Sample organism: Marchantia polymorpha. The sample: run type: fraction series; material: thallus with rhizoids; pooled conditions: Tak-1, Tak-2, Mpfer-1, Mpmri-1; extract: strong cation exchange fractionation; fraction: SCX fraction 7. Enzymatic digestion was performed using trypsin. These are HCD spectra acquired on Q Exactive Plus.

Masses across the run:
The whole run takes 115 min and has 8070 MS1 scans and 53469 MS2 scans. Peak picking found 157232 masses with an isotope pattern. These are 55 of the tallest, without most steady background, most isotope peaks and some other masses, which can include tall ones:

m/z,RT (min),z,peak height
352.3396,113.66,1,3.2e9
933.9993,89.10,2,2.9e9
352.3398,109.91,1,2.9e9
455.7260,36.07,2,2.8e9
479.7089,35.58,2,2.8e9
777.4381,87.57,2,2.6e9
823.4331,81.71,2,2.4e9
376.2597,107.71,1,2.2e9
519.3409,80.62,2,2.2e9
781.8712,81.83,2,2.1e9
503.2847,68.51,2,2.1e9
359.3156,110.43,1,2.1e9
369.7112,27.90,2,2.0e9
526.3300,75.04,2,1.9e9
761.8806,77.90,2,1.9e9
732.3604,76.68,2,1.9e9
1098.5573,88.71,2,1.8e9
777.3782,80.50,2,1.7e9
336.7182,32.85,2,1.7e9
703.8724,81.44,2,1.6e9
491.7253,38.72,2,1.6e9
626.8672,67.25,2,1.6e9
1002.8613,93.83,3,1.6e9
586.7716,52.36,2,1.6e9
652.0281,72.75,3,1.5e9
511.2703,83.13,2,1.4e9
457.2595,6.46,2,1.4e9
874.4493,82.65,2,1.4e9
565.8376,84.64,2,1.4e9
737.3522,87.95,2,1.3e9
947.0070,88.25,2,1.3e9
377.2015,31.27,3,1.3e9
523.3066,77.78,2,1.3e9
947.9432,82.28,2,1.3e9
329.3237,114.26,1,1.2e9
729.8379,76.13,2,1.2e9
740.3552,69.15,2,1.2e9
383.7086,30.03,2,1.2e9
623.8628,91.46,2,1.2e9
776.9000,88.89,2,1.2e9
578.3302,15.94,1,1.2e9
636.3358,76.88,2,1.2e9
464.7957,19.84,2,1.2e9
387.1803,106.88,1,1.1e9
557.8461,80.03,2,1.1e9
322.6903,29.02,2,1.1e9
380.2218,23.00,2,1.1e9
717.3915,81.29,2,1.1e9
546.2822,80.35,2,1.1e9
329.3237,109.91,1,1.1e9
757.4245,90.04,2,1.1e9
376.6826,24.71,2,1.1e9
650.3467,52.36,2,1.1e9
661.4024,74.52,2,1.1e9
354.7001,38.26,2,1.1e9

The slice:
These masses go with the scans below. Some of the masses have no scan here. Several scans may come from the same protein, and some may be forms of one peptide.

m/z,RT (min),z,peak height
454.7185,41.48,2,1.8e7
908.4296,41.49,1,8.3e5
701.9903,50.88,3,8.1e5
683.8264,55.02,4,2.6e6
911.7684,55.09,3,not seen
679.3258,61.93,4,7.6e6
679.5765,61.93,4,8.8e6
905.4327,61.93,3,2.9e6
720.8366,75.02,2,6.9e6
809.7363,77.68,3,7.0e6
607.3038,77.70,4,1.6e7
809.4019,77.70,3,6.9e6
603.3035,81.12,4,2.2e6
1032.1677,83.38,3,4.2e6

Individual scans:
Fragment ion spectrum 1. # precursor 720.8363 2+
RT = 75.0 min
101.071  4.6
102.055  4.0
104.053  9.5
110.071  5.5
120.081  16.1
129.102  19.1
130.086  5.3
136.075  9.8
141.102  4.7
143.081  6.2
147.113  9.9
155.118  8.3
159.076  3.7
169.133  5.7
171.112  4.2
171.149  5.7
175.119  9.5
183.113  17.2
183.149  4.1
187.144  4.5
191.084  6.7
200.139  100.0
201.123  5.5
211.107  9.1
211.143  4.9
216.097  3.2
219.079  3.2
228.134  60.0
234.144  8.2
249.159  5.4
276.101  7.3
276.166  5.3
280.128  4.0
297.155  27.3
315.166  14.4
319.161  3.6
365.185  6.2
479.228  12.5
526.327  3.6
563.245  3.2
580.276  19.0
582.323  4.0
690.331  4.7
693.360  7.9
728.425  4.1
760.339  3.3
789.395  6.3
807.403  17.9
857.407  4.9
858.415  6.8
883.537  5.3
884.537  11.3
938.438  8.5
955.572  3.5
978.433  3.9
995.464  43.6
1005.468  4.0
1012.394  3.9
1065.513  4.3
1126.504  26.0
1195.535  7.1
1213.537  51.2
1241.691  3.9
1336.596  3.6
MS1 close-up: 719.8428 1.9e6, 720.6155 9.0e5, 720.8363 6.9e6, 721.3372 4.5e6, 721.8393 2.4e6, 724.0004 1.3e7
Fragment assignments: y1 147.113, y2 234.144, y3 365.185, y4 479.228, y5 580.276, y6 693.360, y7 807.403, y8 938.438, y9 995.464, y10 1126.504, y11 1213.537, b2 228.134, b3 315.166, y1-H2O 129.102, y1-NH3 130.086, y5-NH3 563.245, y7-H2O 789.395, y9-NH3 978.433, y11-H2O 1195.535, b2-NH3 211.107, b3-H2O 297.155, a2 200.139, int LS-H2O 183.113, int SM-CO 191.084, int LS 201.123, int TN 216.097, int SM 219.079, int SMG 276.101, immonium M 104.053
Sequence: NLSMGMNLTNMSK
Match confidence: confident, 99%
Competing matches: none
Protein: DNA sliding clamp PCNA (AXG93_1823s1010, A0A176VWJ6)

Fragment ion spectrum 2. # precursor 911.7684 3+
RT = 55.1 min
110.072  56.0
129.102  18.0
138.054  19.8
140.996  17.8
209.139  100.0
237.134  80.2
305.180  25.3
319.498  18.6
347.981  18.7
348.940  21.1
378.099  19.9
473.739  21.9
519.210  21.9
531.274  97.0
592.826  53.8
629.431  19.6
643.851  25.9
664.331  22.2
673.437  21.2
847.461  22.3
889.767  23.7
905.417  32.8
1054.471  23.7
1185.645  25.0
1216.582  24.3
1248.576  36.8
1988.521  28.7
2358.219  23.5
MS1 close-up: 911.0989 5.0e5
Fragment assignments: y3 305.180, y5 531.274, y11++ 592.826, b2 237.134, b10 1054.471, y1-H2O 129.102, a2 209.139, immonium H 110.072
Sequence: HVSESENSLAM[Oxidation]EDTPTEVKVPEASK via the M+3 peak
Match confidence: tentative, 60%
Competing matches: none of these (tentative, 40%)
Protein: Uncharacterized protein (Mp_1g01130, A0AAF6AK76), if the peptide is right

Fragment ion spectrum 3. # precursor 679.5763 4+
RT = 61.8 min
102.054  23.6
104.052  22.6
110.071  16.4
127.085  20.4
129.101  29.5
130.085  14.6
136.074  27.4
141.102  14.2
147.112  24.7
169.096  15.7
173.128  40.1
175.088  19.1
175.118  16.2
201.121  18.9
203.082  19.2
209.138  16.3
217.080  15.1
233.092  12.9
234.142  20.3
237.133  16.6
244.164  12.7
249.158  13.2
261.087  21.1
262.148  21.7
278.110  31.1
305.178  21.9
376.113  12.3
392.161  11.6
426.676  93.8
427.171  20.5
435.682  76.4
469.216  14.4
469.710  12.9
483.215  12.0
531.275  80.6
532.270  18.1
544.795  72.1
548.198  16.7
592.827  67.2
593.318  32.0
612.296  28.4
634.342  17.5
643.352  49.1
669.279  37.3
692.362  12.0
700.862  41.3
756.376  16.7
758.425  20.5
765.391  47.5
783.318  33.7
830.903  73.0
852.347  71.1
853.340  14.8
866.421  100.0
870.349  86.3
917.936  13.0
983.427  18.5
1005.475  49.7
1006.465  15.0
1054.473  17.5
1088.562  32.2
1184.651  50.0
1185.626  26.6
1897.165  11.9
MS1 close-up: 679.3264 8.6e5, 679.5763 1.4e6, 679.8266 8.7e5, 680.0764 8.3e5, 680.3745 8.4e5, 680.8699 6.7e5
Fragment assignments: y1 147.112, y2 234.142, y3 305.178, y5 531.275, y7 758.425, y11 1184.651, y11++ 592.827, y12++ 643.352, y13++ 700.862, y14++ 765.391, y15++ 830.903, y16++ 866.421, b2 237.133, b6 669.279, b7 783.318, b7++ 392.161, b8 870.349, b8++ 435.682, b9 983.427, b10 1054.473, y1-H2O 129.101, y1-NH3 130.085, y12-H2O++ 634.342, y13-NH3++ 692.362, y14-H2O++ 756.376, b8-H2O 852.347, b8-NH3 853.340, b8-H2O++ 426.676, b8-NH3++ 427.171, b9-H2O++ 483.215, a2 209.138, int SL-CO 173.128, int AM-CO 175.088, int SL 201.121, int AM 203.082, int SE 217.080, int ME-CO 233.092, int ME 261.087, int MED 376.113, immonium E 102.054, immonium M 104.052, immonium H 110.071
Sequence: HVSESENSLAMEDTPTEVKVPEASK via the M+1 peak
Match confidence: confident, 99%
Competing matches: none
Protein: Uncharacterized protein (Mp_1g01130, A0AAF6AK76)

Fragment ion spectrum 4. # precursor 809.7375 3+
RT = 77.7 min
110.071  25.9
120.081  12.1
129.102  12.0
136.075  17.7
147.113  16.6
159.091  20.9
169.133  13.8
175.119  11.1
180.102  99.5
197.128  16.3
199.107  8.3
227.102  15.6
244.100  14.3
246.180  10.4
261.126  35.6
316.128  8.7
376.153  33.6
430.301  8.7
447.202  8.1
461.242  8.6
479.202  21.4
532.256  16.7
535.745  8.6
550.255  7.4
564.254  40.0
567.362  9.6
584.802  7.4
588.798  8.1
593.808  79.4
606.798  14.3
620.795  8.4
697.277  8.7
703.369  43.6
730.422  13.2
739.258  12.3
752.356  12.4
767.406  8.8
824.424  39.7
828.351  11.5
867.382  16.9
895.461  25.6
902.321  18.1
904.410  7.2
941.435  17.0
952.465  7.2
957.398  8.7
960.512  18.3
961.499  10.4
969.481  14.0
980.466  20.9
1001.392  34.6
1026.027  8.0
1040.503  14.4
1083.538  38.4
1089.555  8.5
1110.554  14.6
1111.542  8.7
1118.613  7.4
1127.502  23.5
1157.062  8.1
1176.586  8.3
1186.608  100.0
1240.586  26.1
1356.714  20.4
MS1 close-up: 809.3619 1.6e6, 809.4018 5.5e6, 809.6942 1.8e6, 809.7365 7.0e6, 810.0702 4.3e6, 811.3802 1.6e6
Fragment assignments: y1 147.113, y2 246.180, y4 430.301, y5 567.362, y6 730.422, y8 960.512, y9 1089.555, y10 1186.608, y10++ 593.808, y12 1356.714, y17++ 969.481, y18++ 1026.027, y19++ 1083.538, y20++ 1157.062, b2 261.126, b3 376.153, b8 957.398, b8++ 479.202, b9++ 535.745, b10 1127.502, b10++ 564.254, b11 1240.586, b11++ 620.795, y1-H2O 129.102, y10-H2O++ 584.802, b2-CH4SO 197.128, b11-CH4SO 1176.586, int PE-CO 199.107, int PE 227.102, immonium H 110.071, immonium Y 136.075
Sequence: LM[Oxidation]DIDSEHLGIPETEYHAIVK via the M+1 peak
Match confidence: confident, 99%
Competing matches: none
Protein: DNA sliding clamp PCNA (AXG93_1823s1010, A0A176VWJ6)

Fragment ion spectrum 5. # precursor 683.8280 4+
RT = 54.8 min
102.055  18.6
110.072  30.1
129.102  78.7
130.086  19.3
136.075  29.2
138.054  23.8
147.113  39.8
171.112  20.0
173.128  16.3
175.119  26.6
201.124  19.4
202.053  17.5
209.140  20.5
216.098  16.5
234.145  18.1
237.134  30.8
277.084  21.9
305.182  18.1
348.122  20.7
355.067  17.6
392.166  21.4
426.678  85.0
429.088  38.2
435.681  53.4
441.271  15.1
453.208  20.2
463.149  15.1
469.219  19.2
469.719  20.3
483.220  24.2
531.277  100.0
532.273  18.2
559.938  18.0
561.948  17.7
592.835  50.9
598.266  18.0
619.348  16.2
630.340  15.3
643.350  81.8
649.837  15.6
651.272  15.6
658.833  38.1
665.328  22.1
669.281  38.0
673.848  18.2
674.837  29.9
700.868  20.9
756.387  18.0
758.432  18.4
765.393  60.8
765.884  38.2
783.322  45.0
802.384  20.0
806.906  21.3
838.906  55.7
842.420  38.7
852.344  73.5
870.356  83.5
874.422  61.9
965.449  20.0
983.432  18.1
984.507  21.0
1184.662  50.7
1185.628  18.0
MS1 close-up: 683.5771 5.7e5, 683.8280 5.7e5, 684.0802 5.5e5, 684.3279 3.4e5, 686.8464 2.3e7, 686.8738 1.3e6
Fragment assignments: y1 147.113, y2 234.145, y3 305.182, y5 531.277, y6 630.340, y7 758.432, y11 1184.662, y11++ 592.835, y12++ 643.350, y13++ 700.868, y14++ 765.393, y15++ 838.906, y16++ 874.422, b2 237.134, b4 453.208, b6 669.281, b7 783.322, b7++ 392.166, b8 870.356, b8++ 435.681, b9 983.432, y1-H2O 129.102, y1-NH3 130.086, y14-H2O++ 756.387, y15-CH4SO++ 806.906, y16-CH4SO++ 842.420, b6-H2O 651.272, b8-H2O 852.344, b8-H2O++ 426.678, b9-H2O++ 483.220, a2 209.140, int SL-CO 173.128, int SL 201.124, int M[Oxidation]E 277.084, int AM[Oxidation]E 348.122, int AM[Oxidation]ED 463.149, immonium E 102.055, immonium H 110.072
Sequence: HVSESENSLAM[Oxidation]EDTPTEVKVPEASK via the M+2 peak
Match confidence: confident, 99%
Competing matches: none
Protein: Uncharacterized protein (Mp_1g01130, A0AAF6AK76)

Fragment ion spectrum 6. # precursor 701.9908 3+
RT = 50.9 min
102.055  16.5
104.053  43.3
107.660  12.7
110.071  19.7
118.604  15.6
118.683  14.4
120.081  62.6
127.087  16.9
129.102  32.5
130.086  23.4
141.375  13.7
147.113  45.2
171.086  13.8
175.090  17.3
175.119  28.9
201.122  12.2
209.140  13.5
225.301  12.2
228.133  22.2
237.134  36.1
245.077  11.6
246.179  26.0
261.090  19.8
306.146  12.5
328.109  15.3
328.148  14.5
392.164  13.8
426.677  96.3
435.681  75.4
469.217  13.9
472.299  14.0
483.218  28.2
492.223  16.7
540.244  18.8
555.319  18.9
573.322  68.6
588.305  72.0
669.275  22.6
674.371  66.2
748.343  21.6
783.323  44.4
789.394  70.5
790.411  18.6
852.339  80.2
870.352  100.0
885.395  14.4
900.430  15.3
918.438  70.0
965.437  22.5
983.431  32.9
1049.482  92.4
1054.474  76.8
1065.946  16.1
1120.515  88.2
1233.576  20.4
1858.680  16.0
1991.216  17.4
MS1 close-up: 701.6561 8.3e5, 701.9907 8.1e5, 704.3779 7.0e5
Fragment assignments: y1 147.113, y2 246.179, y5 573.322, y6 674.371, y7 789.394, y8 918.438, y9 1049.482, y10 1120.515, b2 237.134, b5 540.244, b6 669.275, b7 783.323, b7++ 392.164, b8 870.352, b8++ 435.681, b9 983.431, b9++ 492.223, b10 1054.474, y1-H2O 129.102, y1-NH3 130.086, y8-H2O 900.430, b8-H2O 852.339, b8-H2O++ 426.677, b9-H2O 965.437, b9-H2O++ 483.218, a2 209.140, int SL 201.122, int ED 245.077, int ME 261.090, int PTE 328.148, immonium E 102.055, immonium M 104.053, immonium H 110.071
Sequence: HVSESENSLAMEDTPTEVK via the M+1 peak
Match confidence: confident, 99%
Competing matches: none
Protein: Uncharacterized protein (Mp_1g01130, A0AAF6AK76)

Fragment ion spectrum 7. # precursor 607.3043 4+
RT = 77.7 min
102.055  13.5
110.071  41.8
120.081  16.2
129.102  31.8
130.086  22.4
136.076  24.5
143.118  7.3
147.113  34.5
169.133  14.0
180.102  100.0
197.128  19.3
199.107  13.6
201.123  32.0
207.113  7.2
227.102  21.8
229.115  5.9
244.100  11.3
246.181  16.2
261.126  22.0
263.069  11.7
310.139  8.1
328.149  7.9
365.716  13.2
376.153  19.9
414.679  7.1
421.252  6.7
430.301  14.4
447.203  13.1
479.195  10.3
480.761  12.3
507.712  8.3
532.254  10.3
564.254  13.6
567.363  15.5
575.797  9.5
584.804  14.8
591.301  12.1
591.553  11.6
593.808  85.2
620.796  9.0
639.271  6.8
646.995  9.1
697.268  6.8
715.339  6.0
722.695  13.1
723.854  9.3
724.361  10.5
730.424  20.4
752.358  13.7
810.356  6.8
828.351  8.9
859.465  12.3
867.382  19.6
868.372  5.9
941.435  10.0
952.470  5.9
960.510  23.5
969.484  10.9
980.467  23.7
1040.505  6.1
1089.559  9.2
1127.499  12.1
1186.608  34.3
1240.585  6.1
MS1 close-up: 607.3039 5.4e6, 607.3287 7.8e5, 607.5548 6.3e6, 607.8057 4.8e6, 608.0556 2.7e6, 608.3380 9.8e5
Fragment assignments: y1 147.113, y2 246.181, y4 430.301, y5 567.363, y6 730.424, y6++ 365.716, y7 859.465, y8 960.510, y8++ 480.761, y9 1089.559, y10 1186.608, y10++ 593.808, y17++ 969.484, y19+++ 722.695, b2 261.126, b3 376.153, b10 1127.499, b10++ 564.254, b11 1240.585, b11++ 620.796, y1-H2O 129.102, y1-NH3 130.086, y10-H2O++ 584.804, b2-CH4SO 197.128, precursor-CH4SO++++ 591.301, int PE-CO 199.107, int PE 227.102, int M[Oxidation]D 263.069, int PET-H2O 310.139, int PET 328.149, int HLGI 421.252, immonium E 102.055, immonium H 110.071, immonium Y 136.076, precursor-CH4SO++++ isotope 591.553
Sequence: LM[Oxidation]DIDSEHLGIPETEYHAIVK
Match confidence: confident, 99%
Competing matches: none
Protein: DNA sliding clamp PCNA (AXG93_1823s1010, A0A176VWJ6)

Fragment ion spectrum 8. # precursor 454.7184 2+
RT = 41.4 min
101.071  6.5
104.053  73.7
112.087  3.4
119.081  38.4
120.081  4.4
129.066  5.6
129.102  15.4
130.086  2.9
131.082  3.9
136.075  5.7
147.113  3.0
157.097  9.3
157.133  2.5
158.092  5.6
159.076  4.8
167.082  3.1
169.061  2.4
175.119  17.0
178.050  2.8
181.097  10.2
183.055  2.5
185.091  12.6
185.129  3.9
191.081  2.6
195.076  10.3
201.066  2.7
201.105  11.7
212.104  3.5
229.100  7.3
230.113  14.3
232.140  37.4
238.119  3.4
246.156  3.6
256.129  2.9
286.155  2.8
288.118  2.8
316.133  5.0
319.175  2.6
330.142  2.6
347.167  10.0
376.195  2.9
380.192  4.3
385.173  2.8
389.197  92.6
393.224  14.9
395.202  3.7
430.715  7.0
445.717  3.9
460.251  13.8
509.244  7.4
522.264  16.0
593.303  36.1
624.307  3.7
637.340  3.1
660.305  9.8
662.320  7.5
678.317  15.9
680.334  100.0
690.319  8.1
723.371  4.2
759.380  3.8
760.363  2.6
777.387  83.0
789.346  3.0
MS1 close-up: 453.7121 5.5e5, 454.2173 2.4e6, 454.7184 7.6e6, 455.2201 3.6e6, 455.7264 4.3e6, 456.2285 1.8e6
Fragment assignments: y1 175.119, y2 246.156, y3 393.224, y4 522.264, y5 593.303, y6 680.334, y7 777.387, y7++ 389.197, b2 229.100, b3 316.133, y1-NH3 158.092, y3-NH3 376.195, y6-H2O 662.320, y7-H2O 759.380, y7-NH3 760.363, y7-H2O++ 380.192, a2 201.105, precursor-H2O++ 445.717, int SA-CO 131.082, int PS-CO 157.097, int SA 159.076, int PS-H2O 167.082, int PS 185.091, int PSA-H2O 238.119, int PSA 256.129, int SAE 288.118, int PSAE 385.173, immonium M 104.053, immonium R-NH3 112.087, immonium F 120.081
Sequence: MPSAEFAR
Match confidence: confident, 99%
Competing matches: none
Protein: DNA sliding clamp PCNA (AXG93_1823s1010, A0A176VWJ6)

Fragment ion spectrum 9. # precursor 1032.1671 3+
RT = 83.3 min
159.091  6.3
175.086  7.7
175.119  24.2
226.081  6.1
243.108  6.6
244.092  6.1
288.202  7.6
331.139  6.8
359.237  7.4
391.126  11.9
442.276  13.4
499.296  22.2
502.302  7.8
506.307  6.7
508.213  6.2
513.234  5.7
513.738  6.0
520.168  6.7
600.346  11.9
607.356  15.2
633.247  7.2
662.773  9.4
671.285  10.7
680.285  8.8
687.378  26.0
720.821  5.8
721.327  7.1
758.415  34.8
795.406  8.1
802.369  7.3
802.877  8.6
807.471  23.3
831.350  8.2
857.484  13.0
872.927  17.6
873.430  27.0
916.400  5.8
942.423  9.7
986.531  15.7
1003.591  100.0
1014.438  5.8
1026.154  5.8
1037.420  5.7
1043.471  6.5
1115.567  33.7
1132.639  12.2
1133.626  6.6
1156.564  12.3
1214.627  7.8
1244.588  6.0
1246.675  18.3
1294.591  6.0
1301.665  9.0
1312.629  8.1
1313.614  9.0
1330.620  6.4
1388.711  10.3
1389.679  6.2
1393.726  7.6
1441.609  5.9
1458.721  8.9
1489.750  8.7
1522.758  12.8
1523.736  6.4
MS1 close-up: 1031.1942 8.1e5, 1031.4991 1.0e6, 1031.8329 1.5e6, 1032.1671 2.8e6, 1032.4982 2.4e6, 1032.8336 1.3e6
Fragment assignments: y1 175.119, y2 288.202, y3 359.237, y4 506.307, y5 607.356, y7 807.471, y9 1003.591, y9++ 502.302, y10 1132.639, y11 1246.675, y12 1393.726, y13 1522.758, b2 243.108, b12++ 680.285, b23++ 1294.591, b2-NH3 226.081, b12-H2O++ 671.285, b13-NH3 1441.609, b13-H2O++ 720.821, b18-NH3++ 1037.420, precursor-NH3+++ 1026.154, int NE 244.092, int EM[Oxidation]N 391.126, int EM[Oxidation]NE 520.168, b13-H2O++ isotope 721.327
Sequence: QNNSVDNKDNETVIEM[Oxidation]NEPVSLTFALR via the M+1 peak
Match confidence: confident, 98%
Competing matches: none
Protein: DNA sliding clamp PCNA (AXG93_1823s1010, A0A176VWJ6)

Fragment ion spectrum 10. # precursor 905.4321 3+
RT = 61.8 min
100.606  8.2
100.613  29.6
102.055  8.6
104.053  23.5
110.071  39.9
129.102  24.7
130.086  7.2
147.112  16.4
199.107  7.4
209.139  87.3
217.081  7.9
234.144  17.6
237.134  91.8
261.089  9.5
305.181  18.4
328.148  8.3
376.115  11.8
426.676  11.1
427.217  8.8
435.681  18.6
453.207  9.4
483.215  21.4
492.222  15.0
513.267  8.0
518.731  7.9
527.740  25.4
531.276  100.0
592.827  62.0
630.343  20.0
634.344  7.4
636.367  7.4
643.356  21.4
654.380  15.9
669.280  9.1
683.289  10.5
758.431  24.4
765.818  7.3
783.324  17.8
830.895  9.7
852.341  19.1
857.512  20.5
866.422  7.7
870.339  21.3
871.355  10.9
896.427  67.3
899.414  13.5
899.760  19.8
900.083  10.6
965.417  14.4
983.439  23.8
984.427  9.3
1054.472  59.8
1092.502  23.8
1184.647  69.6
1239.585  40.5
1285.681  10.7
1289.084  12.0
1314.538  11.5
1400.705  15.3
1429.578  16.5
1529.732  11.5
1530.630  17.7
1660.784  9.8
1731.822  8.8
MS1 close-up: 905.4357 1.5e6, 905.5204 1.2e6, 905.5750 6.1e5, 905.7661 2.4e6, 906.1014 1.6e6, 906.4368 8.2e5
Fragment assignments: y1 147.112, y2 234.144, y3 305.181, y5 531.276, y6 630.343, y7 758.431, y8 857.512, y11 1184.647, y11++ 592.827, y12 1285.681, y12++ 643.356, y13 1400.705, y15 1660.784, y15++ 830.895, y16 1731.822, y16++ 866.422, y23++ 1239.585, b2 237.134, b4 453.207, b6 669.280, b7 783.324, b8++ 435.681, b9 983.439, b9++ 492.222, b10 1054.472, b10++ 527.740, b13 1429.578, b14 1530.630, b14++ 765.818, b20++ 1092.502, y1-H2O 129.102, y1-NH3 130.086, y5-H2O 513.267, y12-H2O++ 634.344, b8-H2O 852.341, b8-H2O++ 426.676, b9-H2O 965.417, b9-H2O++ 483.215, b10-H2O++ 518.731, a2 209.139, precursor-H2O+++ 899.414, precursor-NH3+++ 899.760, int TP 199.107, int SE 217.081, int ME 261.089, int PTE 328.148, int MED 376.115, int PTEV 427.217, int PTEVKV 654.380, immonium E 102.055, immonium M 104.053, immonium H 110.071
Sequence: HVSESENSLAMEDTPTEVKVPEASK
Match confidence: confident, 99%
Competing matches: none
Protein: Uncharacterized protein (Mp_1g01130, A0AAF6AK76)

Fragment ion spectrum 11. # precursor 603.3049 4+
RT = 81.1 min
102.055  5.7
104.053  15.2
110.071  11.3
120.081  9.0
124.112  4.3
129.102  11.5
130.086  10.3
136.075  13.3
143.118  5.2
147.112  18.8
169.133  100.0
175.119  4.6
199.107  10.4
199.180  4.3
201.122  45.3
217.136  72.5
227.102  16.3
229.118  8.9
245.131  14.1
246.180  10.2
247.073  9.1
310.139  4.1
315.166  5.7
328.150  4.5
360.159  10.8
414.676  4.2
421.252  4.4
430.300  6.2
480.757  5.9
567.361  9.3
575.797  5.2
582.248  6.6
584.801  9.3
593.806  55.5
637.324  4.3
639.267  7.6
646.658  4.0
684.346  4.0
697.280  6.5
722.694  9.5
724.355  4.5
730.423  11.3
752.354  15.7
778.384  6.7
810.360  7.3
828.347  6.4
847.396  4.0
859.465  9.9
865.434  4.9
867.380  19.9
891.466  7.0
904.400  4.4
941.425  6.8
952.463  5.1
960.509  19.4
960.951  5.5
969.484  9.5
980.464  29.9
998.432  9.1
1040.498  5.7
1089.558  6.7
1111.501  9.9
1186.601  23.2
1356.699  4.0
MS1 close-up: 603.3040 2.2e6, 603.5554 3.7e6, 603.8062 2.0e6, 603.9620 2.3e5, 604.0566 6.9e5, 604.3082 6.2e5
Relative to scan 7, this peptide measures about 16.00 Da lighter. Recurring here: scan 7's y7, y8, y8++, y9, y10, y10++, y17++ and y19+++. Shifted by that mass: that scan's b2 to 245.131, b3 to 360.159, b10 to 1111.501.
Fragment assignments: y1 147.112, y2 246.180, y4 430.300, y5 567.361, y6 730.423, y7 859.465, y8 960.509, y8++ 480.757, y9 1089.558, y10 1186.601, y10++ 593.806, y12 1356.699, y17++ 969.484, y17+++ 646.658, y18+++ 684.346, y19+++ 722.694, b2 245.131, b3 360.159, b10 1111.501, y1-H2O 129.102, y1-NH3 130.086, y10-H2O++ 584.801, a2 217.136, int PE-CO 199.107, int DI-CO 201.122, int PE 227.102, int DI 229.118, int MD 247.073, int PET-H2O 310.139, int PET 328.150, int HLGI 421.252, immonium E 102.055, immonium M 104.053, immonium H 110.071, immonium Y 136.075
Sequence: LMDIDSEHLGIPETEYHAIVK
Match confidence: confident, 99%
Competing matches: none
Protein: DNA sliding clamp PCNA (AXG93_1823s1010, A0A176VWJ6)

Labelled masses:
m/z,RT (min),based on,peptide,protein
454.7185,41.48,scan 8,MPSAEFAR,DNA sliding clamp PCNA (A0A176VWJ6)
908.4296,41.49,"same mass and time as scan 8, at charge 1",MPSAEFAR,DNA sliding clamp PCNA (A0A176VWJ6)
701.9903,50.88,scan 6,HVSESENSLAMEDTPTEVK via the M+1 peak,Uncharacterized protein (A0AAF6AK76)
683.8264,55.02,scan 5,HVSESENSLAM[Oxidation]EDTPTEVKVPEASK via the M+2 peak,Uncharacterized protein (A0AAF6AK76)
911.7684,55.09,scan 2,HVSESENSLAM[Oxidation]EDTPTEVKVPEASK via the M+3 peak (uncertain),"Uncharacterized protein (A0AAF6AK76), if the peptide is right"
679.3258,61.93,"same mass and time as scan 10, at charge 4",HVSESENSLAMEDTPTEVKVPEASK,Uncharacterized protein (A0AAF6AK76)
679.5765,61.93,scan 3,HVSESENSLAMEDTPTEVKVPEASK via the M+1 peak,Uncharacterized protein (A0AAF6AK76)
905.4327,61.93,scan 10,HVSESENSLAMEDTPTEVKVPEASK,Uncharacterized protein (A0AAF6AK76)
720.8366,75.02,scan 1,NLSMGMNLTNMSK,DNA sliding clamp PCNA (A0A176VWJ6)
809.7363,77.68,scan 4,LM[Oxidation]DIDSEHLGIPETEYHAIVK via the M+1 peak,DNA sliding clamp PCNA (A0A176VWJ6)
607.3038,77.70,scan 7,LM[Oxidation]DIDSEHLGIPETEYHAIVK,DNA sliding clamp PCNA (A0A176VWJ6)
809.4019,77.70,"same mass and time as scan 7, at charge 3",LM[Oxidation]DIDSEHLGIPETEYHAIVK,DNA sliding clamp PCNA (A0A176VWJ6)
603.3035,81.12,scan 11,LMDIDSEHLGIPETEYHAIVK,DNA sliding clamp PCNA (A0A176VWJ6)
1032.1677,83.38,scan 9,QNNSVDNKDNETVIEM[Oxidation]NEPVSLTFALR via the M+1 peak,DNA sliding clamp PCNA (A0A176VWJ6)

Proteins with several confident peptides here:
- Scans 1, 4, 7, 8, 9 and 11: 4 peptides of DNA sliding clamp PCNA (AXG93_1823s1010, A0A176VWJ6). These scans cover residues 206-218, 259-287 and 325-351 of its 404 residues.
- Scans 3, 5, 6 and 10: 2 peptides of Uncharacterized protein (Mp_1g01130, A0AAF6AK76). These scans cover residues 1145-1169 of its 1532 residues. Scan 2 may belong here too.